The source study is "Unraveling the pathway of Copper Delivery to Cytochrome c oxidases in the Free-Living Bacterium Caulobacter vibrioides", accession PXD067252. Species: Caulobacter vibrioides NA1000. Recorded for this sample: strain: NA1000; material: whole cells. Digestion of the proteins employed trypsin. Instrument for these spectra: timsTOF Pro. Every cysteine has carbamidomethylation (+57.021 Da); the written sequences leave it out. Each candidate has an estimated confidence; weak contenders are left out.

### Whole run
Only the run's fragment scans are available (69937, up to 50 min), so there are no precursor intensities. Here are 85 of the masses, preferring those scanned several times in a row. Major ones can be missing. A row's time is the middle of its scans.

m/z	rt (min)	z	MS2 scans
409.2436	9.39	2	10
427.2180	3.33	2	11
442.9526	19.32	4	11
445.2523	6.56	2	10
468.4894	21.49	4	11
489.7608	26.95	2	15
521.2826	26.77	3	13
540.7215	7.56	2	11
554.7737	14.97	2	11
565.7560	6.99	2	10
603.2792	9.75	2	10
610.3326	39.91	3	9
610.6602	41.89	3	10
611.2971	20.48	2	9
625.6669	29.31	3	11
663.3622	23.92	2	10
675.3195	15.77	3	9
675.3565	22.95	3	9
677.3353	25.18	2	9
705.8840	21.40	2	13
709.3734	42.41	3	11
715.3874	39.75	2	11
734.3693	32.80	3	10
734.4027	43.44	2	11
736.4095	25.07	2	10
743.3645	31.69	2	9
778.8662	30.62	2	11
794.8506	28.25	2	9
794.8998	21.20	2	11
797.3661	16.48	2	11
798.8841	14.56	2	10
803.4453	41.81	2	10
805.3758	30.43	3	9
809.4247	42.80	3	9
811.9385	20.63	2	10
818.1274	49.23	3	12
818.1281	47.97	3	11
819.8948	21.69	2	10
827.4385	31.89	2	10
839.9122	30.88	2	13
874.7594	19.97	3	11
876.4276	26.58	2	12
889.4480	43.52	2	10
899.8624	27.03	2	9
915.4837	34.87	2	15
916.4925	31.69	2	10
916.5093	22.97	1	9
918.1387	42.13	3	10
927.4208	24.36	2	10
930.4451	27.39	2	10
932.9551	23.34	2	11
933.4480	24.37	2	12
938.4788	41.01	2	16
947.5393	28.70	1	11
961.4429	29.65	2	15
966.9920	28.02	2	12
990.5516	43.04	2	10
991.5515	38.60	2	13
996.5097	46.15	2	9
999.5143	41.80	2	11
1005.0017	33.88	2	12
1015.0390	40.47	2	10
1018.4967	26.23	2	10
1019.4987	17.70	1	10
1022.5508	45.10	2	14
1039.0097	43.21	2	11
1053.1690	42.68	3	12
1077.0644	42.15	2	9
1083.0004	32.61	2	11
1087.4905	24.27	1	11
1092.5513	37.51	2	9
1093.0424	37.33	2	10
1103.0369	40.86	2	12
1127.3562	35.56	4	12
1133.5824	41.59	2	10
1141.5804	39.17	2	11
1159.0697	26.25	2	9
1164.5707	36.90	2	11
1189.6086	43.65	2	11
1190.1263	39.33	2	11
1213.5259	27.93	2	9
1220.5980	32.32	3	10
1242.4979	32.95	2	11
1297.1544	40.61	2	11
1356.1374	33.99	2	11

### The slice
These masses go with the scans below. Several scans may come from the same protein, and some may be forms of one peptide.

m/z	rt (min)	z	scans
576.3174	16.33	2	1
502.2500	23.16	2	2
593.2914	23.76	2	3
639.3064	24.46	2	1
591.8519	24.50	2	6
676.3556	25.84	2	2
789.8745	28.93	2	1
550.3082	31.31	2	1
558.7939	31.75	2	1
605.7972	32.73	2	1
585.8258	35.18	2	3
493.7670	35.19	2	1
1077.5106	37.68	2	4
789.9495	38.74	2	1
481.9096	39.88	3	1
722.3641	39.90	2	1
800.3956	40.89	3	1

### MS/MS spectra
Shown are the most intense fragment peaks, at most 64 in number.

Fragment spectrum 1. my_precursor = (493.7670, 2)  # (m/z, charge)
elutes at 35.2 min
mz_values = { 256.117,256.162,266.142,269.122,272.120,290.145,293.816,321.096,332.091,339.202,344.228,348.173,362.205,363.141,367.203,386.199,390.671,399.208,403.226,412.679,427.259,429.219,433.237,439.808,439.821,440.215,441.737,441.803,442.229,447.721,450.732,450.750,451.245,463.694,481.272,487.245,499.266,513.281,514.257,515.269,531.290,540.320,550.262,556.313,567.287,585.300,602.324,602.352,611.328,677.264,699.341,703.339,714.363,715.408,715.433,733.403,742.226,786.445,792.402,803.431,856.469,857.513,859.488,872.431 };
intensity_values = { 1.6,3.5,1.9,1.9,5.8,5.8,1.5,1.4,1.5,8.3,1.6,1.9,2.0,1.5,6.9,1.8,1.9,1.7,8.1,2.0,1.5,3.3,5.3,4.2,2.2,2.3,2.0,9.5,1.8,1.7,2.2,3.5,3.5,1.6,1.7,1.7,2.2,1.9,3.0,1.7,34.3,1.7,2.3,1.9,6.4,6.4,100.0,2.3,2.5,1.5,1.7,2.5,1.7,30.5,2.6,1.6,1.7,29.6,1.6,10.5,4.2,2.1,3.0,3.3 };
Peptide: EAALAQIDR
Confidence: secure, 99%
Protein: Protein RecA (recA, B8H3I7)
Peak identities:
602.324  y5
531.290  y4
715.408  y6
786.445  y7
403.226  y3
585.300  y5-NH3
272.120  b3
290.145  y2
256.162  internal AAL
514.257  y4-NH3
513.281  y4-H2O
386.199  y3-NH3

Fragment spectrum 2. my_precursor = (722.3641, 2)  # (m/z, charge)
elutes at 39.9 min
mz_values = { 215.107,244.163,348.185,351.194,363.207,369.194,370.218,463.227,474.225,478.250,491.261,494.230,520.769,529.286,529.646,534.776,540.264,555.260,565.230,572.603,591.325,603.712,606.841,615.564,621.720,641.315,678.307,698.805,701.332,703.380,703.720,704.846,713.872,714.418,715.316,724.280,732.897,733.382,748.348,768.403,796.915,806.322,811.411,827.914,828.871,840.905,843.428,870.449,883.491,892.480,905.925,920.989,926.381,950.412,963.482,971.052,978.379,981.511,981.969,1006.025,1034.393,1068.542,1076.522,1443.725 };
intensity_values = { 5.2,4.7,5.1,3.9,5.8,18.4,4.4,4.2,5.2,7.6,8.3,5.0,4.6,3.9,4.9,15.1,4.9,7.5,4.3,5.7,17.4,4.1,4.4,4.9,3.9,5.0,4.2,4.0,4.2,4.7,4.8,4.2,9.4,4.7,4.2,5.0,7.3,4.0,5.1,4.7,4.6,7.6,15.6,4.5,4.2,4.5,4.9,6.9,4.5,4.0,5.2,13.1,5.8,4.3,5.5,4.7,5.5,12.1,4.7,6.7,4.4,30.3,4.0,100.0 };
Peptide: FDISGLDDVIHGR
Confidence: secure, 99%
Protein: MarR/EmrR family transcriptional regulator (CCNA_02289, A0A0H3CBP9)
Peak identities:
1443.725  parent
1068.542  y10
369.194  y3
591.325  y11++
811.411  y7
534.776  y10++
981.511  y9
491.261  y9++
963.482  y9-H2O
348.185  a3
748.348  b7
463.227  b4

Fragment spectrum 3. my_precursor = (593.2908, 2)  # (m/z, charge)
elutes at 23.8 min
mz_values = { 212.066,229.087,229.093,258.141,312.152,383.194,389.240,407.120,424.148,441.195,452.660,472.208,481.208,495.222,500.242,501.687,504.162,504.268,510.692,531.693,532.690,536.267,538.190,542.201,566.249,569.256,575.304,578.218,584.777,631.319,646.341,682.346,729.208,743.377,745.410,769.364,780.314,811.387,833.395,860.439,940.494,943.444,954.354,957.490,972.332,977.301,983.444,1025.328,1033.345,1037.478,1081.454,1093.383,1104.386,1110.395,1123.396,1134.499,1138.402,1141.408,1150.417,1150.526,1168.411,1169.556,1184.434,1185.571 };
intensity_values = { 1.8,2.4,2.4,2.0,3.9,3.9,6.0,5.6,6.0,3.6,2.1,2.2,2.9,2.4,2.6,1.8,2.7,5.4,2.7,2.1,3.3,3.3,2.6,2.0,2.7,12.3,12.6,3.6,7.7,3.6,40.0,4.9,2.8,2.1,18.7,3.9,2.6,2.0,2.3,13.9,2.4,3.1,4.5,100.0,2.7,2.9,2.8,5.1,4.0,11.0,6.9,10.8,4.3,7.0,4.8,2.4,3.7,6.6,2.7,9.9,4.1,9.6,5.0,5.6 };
Peptide: NNPDVAADIEK
Confidence: secure, 99%
Protein: Protein RecA (recA, B8H3I7)
Peak identities:
957.490  y9
646.341  y6
745.410  y7
860.439  y8
575.304  y5
569.256  internal PDVAAD
584.777  parent-NH3++
424.148  b4-NH3
389.240  y3
1185.571  parent
504.268  y4
383.194  internal PDVA
536.267  y10++
780.314  b8-NH3
229.093  b2
212.066  b2-NH3

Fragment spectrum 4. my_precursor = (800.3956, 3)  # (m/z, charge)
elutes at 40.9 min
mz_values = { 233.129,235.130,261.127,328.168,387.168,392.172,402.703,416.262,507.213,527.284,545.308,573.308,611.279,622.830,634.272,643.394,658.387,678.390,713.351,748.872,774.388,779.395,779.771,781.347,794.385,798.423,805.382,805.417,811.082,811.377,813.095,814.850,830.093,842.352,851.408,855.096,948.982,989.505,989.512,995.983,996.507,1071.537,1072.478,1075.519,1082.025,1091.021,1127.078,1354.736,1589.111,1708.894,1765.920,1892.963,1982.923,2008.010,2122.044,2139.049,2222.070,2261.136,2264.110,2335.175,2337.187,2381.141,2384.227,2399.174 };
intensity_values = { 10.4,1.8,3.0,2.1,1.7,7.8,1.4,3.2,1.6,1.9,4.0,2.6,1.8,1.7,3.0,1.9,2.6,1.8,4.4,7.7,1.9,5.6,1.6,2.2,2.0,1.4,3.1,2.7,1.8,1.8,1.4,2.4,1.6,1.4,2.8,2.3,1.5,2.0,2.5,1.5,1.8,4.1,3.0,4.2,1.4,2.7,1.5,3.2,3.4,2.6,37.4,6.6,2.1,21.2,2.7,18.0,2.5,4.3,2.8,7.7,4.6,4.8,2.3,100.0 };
Peptide: M[+15.9949]LMNQGVIASHDGEEILEGLAR
Confidence: probable, 95%
Protein: Argininosuccinate lyase (argH, Q9A683)
Peak identities:
2399.174  parent
1765.920  y17
2008.010  y19
2139.049  y20
233.129  a2
392.172  b3
748.872  y14++
713.351  y13++
545.308  y5
416.262  y4
634.272  b5
261.127  b2
805.417  y15++
2122.044  y20-NH3
658.387  y6
1708.894  y16
814.850  b15++
328.168  b3-CH4SO
794.385  parent-H2O+++
527.284  y5-H2O
995.983  y19-NH3++

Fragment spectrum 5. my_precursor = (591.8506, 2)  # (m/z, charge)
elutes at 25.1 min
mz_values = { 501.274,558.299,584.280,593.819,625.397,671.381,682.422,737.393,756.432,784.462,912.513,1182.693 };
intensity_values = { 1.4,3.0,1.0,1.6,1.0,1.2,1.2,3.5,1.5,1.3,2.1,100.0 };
Peptide: LRELIGPTAGR
Confidence: probable, 90%
Protein: Argininosuccinate lyase (argH, Q9A683)
Peak identities:
1182.693  parent
558.299  y6
501.274  y5
784.462  y8
671.381  y7
682.422  b6
625.397  b5

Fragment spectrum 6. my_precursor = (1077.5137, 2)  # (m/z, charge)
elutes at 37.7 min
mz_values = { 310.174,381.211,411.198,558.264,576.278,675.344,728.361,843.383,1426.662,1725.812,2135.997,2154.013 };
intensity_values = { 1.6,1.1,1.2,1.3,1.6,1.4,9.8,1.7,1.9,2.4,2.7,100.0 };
Peptide: AGGTAAFVDAEHALDPSYAYK
Confidence: probable, 90%
Protein: Protein RecA (recA, B8H3I7)
Peak identities:
2154.013  parent
728.361  y6
1725.812  y15
1426.662  b15
843.383  y7
310.174  y2
576.278  b7
675.344  b8
558.264  b7-H2O
411.198  b6-H2O
381.211  y3

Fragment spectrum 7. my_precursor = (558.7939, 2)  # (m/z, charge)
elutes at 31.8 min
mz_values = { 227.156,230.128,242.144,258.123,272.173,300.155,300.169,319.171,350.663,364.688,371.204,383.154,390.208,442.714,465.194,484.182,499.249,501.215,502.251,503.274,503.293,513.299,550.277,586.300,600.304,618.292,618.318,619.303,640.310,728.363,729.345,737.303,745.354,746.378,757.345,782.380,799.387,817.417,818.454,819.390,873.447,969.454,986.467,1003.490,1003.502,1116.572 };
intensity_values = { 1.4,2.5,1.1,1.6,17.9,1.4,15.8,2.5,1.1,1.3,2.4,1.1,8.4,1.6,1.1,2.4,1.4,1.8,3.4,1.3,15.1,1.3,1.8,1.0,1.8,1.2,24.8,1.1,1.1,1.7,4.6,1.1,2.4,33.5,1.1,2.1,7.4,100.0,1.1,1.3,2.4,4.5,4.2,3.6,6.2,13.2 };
Peptide: LWAQDLAGSR
Confidence: secure, 99%
Protein: Argininosuccinate lyase (argH, Q9A683)
Peak identities:
817.417  y8
746.378  y7
618.318  y6
272.173  a2
300.169  b2
503.293  y5
1116.572  parent
390.208  y4
729.345  y7-NH3
986.467  y9-NH3
1003.490  y9
502.251  y9++
230.128  internal WA-CO
319.171  y3
371.204  b3
550.277  parent-NH3++
600.304  y6-H2O
728.363  y7-H2O
258.123  internal WA
300.155  internal DLA
364.688  y7-H2O++

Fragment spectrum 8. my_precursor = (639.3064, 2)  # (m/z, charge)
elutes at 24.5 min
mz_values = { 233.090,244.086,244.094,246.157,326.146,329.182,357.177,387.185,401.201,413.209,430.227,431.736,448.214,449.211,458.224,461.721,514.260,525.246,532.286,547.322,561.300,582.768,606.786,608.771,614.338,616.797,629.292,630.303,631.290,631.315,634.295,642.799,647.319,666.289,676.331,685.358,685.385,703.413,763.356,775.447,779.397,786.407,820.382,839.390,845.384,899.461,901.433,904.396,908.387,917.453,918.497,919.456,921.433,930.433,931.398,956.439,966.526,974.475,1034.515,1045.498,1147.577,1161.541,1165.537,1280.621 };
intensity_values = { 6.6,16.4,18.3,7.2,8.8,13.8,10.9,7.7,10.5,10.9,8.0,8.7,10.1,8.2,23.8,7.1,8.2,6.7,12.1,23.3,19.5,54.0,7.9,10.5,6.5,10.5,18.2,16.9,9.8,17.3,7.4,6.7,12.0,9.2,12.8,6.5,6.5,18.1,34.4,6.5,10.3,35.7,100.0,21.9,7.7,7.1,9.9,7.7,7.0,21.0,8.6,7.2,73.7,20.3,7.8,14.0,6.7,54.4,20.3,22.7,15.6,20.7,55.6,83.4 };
Peptide: GADLTGSDLSDAR
Confidence: probable, 90%
Protein: Pentapeptide repeat protein (CCNA_00624, A0A0H3C568)
Peak identities:
820.382  y8
921.433  y9
763.356  y7
458.224  b5
1034.515  y10
561.300  y5
244.094  b3
630.303  parent-H2O++
329.182  a4
676.331  y6
357.177  b4
401.201  internal ADLT
448.214  y4
387.185  internal DLTG
904.396  y9-NH3
246.157  y2

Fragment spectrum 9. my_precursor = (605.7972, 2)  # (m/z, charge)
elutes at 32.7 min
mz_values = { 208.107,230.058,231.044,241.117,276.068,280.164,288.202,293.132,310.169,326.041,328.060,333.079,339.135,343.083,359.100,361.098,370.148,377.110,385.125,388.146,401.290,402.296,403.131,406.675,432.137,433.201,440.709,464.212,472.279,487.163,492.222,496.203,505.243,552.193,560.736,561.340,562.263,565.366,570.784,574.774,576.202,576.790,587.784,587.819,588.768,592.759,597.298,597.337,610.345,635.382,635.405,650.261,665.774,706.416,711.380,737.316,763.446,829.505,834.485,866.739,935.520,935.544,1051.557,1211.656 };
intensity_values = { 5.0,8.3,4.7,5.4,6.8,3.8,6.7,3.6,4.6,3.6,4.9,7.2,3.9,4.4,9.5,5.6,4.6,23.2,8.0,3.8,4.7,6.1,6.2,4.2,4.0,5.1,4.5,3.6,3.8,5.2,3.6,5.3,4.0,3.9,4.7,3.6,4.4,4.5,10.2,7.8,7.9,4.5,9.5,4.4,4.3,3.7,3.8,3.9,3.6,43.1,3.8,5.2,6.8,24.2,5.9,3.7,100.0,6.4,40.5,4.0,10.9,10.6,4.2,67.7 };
Peptide: CDTAGAYAILR
Confidence: secure, 99%
Protein: ABC transporter permease protein (CCNA_02403, A0A0H3CC01)
Peak identities:
763.446  y7
635.382  y5
834.485  y8
706.416  y6
377.110  b3
935.520  y9
359.100  b3-H2O
576.202  b6
276.068  b2
288.202  y2
487.163  b5-H2O
401.290  y3

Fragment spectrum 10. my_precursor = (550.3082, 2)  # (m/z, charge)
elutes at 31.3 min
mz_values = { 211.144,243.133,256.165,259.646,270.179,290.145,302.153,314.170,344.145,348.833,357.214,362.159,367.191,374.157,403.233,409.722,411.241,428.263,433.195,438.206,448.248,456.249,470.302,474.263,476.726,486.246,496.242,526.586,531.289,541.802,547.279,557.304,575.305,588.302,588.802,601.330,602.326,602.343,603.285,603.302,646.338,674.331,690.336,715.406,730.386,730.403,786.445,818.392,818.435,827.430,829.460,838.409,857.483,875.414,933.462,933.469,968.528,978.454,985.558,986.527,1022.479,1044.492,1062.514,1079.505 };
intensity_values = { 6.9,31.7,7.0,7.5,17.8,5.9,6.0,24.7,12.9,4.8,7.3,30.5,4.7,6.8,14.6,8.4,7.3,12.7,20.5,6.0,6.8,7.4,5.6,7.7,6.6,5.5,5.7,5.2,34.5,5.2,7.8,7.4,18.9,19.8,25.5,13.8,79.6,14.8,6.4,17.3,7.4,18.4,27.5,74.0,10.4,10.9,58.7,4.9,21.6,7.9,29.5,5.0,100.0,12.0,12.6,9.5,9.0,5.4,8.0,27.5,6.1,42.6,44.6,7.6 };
Against scan 1, the neutral mass is about 113.08 Da heavier. Recurring here: that scan's y2, y3, y4, y5, y6 and y7.
Peptide: LEAALAQIDR
Confidence: secure, 99%
Protein: Protein RecA (recA, B8H3I7)
Peak identities:
857.483  y8
602.326  y5
715.406  y6
786.445  y7
531.289  y4
243.133  b2
986.527  y9
314.170  b3
403.233  y3
256.165  internal AAL
290.145  y2

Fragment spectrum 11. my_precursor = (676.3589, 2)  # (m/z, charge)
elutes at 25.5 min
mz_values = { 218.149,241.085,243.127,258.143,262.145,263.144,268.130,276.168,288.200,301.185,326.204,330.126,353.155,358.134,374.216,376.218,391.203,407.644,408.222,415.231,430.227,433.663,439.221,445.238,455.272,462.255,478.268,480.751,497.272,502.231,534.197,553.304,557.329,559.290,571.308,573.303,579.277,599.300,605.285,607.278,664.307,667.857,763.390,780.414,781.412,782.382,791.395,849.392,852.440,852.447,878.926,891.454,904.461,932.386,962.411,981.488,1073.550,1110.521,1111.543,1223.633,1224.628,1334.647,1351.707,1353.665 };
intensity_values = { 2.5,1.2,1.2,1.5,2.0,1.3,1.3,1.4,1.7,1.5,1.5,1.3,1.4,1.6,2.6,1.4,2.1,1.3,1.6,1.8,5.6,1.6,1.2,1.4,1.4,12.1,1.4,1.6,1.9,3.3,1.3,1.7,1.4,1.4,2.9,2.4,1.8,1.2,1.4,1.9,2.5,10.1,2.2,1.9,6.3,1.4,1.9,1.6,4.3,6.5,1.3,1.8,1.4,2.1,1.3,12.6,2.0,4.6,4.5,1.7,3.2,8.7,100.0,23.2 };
Peptide: KLEEAGYVSIDK
Confidence: secure, 99%
Protein: MarR/EmrR family transcriptional regulator (CCNA_02289, A0A0H3CBP9)
Peak identities:
1351.707  parent
981.488  y9
462.255  y4
667.857  parent-NH3++
852.447  y8
781.412  y7
1110.521  y10
571.308  b5
763.390  y7-H2O
391.203  y7++
1073.550  b10-NH3
791.395  b7
553.304  b5-H2O
1223.633  y11

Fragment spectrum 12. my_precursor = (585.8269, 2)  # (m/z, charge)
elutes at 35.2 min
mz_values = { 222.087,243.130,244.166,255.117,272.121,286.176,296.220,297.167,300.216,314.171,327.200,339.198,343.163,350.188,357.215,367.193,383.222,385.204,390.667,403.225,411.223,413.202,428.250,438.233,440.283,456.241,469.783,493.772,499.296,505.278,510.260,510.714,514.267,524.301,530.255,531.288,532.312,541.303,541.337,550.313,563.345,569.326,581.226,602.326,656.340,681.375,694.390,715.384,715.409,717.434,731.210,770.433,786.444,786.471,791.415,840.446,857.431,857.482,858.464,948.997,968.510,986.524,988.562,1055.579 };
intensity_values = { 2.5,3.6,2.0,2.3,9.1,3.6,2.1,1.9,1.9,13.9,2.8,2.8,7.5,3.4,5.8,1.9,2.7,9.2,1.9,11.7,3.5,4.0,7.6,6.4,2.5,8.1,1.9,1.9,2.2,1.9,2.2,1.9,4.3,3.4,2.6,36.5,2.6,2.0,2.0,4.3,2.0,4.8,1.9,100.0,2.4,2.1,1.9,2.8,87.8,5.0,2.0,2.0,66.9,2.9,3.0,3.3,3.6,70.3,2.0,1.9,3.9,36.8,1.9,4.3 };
Relative to scan 10, the neutral mass is about 71.04 Da heavier. Shared peaks include scan 10's y3, y4, y5, y6, y7, y8 and y9. Shifted by that mass: scan 10's b2 to 314.171 (b3 here), b3 to 385.204 (b4 here).
Peptide: ALEAALAQIDR
Confidence: secure, 99%
Protein: Protein RecA (recA, B8H3I7)
Peak identities:
602.326  y5
715.409  y6
857.482  y8
786.444  y7
986.524  y9
531.288  y4
314.171  b3
403.225  y3
385.204  b4
456.241  b5
428.250  a5
438.233  b5-H2O
357.215  a4
569.326  b6
514.267  y4-NH3
550.313  y10++
968.510  y9-H2O
286.176  a3
840.446  y8-NH3
327.200  internal AALA
541.303  y10-H2O++
541.337  a6
367.193  b4-H2O
493.772  y9++

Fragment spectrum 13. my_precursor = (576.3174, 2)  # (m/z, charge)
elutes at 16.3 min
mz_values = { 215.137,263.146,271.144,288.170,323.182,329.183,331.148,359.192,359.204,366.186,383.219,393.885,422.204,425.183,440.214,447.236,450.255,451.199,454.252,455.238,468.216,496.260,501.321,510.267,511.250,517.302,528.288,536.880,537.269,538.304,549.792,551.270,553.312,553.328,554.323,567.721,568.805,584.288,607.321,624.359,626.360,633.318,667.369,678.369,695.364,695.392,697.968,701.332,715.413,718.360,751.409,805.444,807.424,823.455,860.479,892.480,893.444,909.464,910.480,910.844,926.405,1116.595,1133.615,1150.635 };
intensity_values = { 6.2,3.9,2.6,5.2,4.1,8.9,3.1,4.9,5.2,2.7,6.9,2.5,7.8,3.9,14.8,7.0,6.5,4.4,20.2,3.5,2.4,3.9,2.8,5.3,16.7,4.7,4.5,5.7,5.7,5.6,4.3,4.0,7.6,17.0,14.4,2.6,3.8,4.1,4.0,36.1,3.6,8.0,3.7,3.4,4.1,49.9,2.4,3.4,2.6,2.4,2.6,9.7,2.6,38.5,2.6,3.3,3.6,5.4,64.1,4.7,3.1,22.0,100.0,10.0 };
Peptide: QLSQAAVAHAR
Confidence: secure, 99%
Protein: Pentapeptide repeat protein (CCNA_00624, A0A0H3C568)
Peak identities:
910.480  y9
695.392  y7
823.455  y8
624.359  y6
454.252  y4
553.328  y5
511.250  b5-NH3
440.214  b4-NH3
329.183  b3
447.236  y9-NH3++
383.219  y3
510.267  b5-H2O
528.288  b5
607.321  y6-NH3
893.444  y9-NH3
678.369  y7-NH3
892.480  y9-H2O
366.186  y3-NH3
751.409  b8-H2O

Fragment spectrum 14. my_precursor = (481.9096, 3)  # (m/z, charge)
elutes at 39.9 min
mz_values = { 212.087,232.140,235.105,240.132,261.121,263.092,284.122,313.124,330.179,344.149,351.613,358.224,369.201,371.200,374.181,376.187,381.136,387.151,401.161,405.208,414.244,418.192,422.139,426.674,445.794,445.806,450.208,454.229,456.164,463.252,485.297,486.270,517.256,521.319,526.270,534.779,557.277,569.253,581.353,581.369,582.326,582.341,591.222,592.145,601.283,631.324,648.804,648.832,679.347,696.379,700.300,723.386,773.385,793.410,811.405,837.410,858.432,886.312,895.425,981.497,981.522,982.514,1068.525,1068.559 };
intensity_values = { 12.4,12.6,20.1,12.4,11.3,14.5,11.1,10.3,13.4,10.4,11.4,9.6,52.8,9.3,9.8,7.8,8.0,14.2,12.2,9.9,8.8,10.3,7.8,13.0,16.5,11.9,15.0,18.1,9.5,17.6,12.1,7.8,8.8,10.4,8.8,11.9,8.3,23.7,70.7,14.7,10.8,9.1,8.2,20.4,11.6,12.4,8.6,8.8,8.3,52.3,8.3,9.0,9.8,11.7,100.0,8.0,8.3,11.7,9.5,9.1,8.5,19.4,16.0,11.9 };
Same neutral mass as scan 2, at another charge and at about the same time. Shared peaks include that scan's y3, y7, y9, y10 and y10++.
Peptide: FDISGLDDVIHGR
Confidence: secure, 99%
Protein: MarR/EmrR family transcriptional regulator (CCNA_02289, A0A0H3CBP9)
Peak identities:
811.405  y7
581.353  y5
369.201  y3
696.379  y6
235.105  a2
454.229  y8-NH3++
232.140  y2
534.779  y10++
1068.559  y10
793.410  y7-H2O
344.149  internal LDD
526.270  y10-NH3++
648.832  y12++
981.522  y9
679.347  y6-NH3
376.187  b3

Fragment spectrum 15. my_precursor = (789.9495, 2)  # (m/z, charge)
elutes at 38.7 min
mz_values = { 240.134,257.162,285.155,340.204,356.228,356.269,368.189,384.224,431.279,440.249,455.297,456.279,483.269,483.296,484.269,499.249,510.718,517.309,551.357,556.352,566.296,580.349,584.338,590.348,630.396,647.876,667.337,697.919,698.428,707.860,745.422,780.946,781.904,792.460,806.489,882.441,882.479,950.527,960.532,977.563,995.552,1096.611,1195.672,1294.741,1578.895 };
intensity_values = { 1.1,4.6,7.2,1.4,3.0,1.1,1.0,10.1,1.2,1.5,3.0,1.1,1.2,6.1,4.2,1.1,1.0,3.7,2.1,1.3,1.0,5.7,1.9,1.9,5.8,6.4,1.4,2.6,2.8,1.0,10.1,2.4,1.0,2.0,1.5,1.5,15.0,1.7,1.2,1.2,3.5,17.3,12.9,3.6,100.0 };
Peptide: GGAVVVTLHDLSLAAR
Confidence: secure, 99%
Protein: FepC-type transporter protein (CCNA_01251, A0A0H3C7H8)
Peak identities:
1578.895  parent
1096.611  y10
882.479  y8
1195.672  y11
384.224  b5
745.422  y7
285.155  b4
647.876  y12++
483.296  b6
630.396  y6
257.162  a4
517.309  y5
1294.741  y12
995.552  y9
455.297  a6
356.228  a5
780.946  parent-H2O++
584.338  b7
977.563  y9-H2O

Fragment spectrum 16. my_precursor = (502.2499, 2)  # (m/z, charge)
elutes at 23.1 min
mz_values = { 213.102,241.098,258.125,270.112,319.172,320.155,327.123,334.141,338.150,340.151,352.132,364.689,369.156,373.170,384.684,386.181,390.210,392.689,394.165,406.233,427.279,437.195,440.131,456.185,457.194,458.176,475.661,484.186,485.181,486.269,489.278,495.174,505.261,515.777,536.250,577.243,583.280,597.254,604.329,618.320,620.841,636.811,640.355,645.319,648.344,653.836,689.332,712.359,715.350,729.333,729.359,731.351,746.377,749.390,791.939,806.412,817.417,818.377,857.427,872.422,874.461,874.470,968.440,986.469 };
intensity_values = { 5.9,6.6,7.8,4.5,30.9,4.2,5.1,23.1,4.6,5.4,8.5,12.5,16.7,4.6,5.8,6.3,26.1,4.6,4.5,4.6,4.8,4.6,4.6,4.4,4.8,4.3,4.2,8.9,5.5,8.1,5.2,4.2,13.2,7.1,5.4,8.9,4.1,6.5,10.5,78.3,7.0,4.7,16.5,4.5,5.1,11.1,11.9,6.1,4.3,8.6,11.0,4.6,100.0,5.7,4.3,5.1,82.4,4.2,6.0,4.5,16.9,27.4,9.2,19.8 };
Compared with scan 7, the neutral mass is about 113.09 Da lighter. The peaks in common include that scan's y3, y4, y6, y7 and y8.
Peptide: WAQDLAGSR
Confidence: secure, 99%
Protein: Argininosuccinate lyase (argH, Q9A683)
Peak identities:
746.377  y7
817.417  y8
618.320  y6
319.172  y3
390.210  y4
369.156  b3-NH3
364.689  y7-H2O++
729.359  y7-NH3
484.186  b4-NH3
486.269  y5-NH3
258.125  b2
386.181  b3

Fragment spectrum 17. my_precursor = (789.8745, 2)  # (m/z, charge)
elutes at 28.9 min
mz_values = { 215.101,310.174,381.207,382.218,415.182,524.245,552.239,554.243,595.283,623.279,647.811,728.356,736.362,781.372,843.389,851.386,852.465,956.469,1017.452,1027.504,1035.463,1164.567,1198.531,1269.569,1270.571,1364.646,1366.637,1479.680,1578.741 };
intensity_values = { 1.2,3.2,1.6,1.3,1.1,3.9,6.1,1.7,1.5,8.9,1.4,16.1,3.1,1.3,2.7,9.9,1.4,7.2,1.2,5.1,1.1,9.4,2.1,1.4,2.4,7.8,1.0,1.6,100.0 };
Compared with scan 6, this peptide measures about 575.28 Da lighter. Shared peaks include scan 6's y2, y3, y6 and y7. Shifted by that mass: that scan's b15 to 851.386 (b8 here).
Peptide: VDAEHALDPSYAYK
Confidence: secure, 99%
Protein: Protein RecA (recA, B8H3I7)
Peak identities:
1578.741  parent
728.356  y6
851.386  b8
1164.567  y10
623.279  b6
1364.646  y12
956.469  y8
552.239  b5
1027.504  y9
524.245  a5
310.174  y2
736.362  b7
843.389  y7
1198.531  b11
1479.680  y13
381.207  y3
595.283  a6
1269.569  b12
781.372  parent-NH3++
215.101  b2
1017.452  b10-H2O
1035.463  b10
415.182  b4

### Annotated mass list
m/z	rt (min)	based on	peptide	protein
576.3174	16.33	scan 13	QLSQAAVAHAR	Pentapeptide repeat protein (A0A0H3C568)
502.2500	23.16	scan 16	WAQDLAGSR	argH
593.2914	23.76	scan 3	NNPDVAADIEK	recA
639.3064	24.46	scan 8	GADLTGSDLSDAR	Pentapeptide repeat protein (A0A0H3C568)
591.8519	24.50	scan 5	LRELIGPTAGR	argH
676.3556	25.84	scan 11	KLEEAGYVSIDK	MarR/EmrR family transcriptional regulator (A0A0H3CBP9)
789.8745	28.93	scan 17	VDAEHALDPSYAYK	recA
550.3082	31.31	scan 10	LEAALAQIDR	recA
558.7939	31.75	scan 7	LWAQDLAGSR	argH
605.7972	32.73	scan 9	CDTAGAYAILR	ABC transporter permease protein (A0A0H3CC01)
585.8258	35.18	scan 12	ALEAALAQIDR	recA
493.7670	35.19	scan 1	EAALAQIDR	recA
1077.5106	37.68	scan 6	AGGTAAFVDAEHALDPSYAYK	recA
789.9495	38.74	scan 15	GGAVVVTLHDLSLAAR	FepC-type transporter protein (A0A0H3C7H8)
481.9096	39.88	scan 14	FDISGLDDVIHGR	MarR/EmrR family transcriptional regulator (A0A0H3CBP9)
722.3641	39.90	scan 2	FDISGLDDVIHGR	MarR/EmrR family transcriptional regulator (A0A0H3CBP9)
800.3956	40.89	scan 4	M[+15.9949]LMNQGVIASHDGEEILEGLAR	argH

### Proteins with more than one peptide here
- Scans 1, 3, 6, 10, 12 and 17: 6 peptides of Protein RecA (recA, B8H3I7). These scans cover residues 20-30, 97-117 and 322-332 of its 356 residues.
- Scans 2, 11 and 14: 2 peptides of MarR/EmrR family transcriptional regulator (CCNA_02289, A0A0H3CBP9). These scans cover residues 5-17 and 54-65 of its 103 residues.
- Scans 4, 5, 7 and 16: 4 peptides of Argininosuccinate lyase (argH, Q9A683). These scans cover residues 27-36, 41-62 and 89-99 of its 455 residues.
- Scans 8 and 13: 2 peptides of Pentapeptide repeat protein (CCNA_00624, A0A0H3C568). These scans cover residues 11-21 and 50-62 of its 387 residues.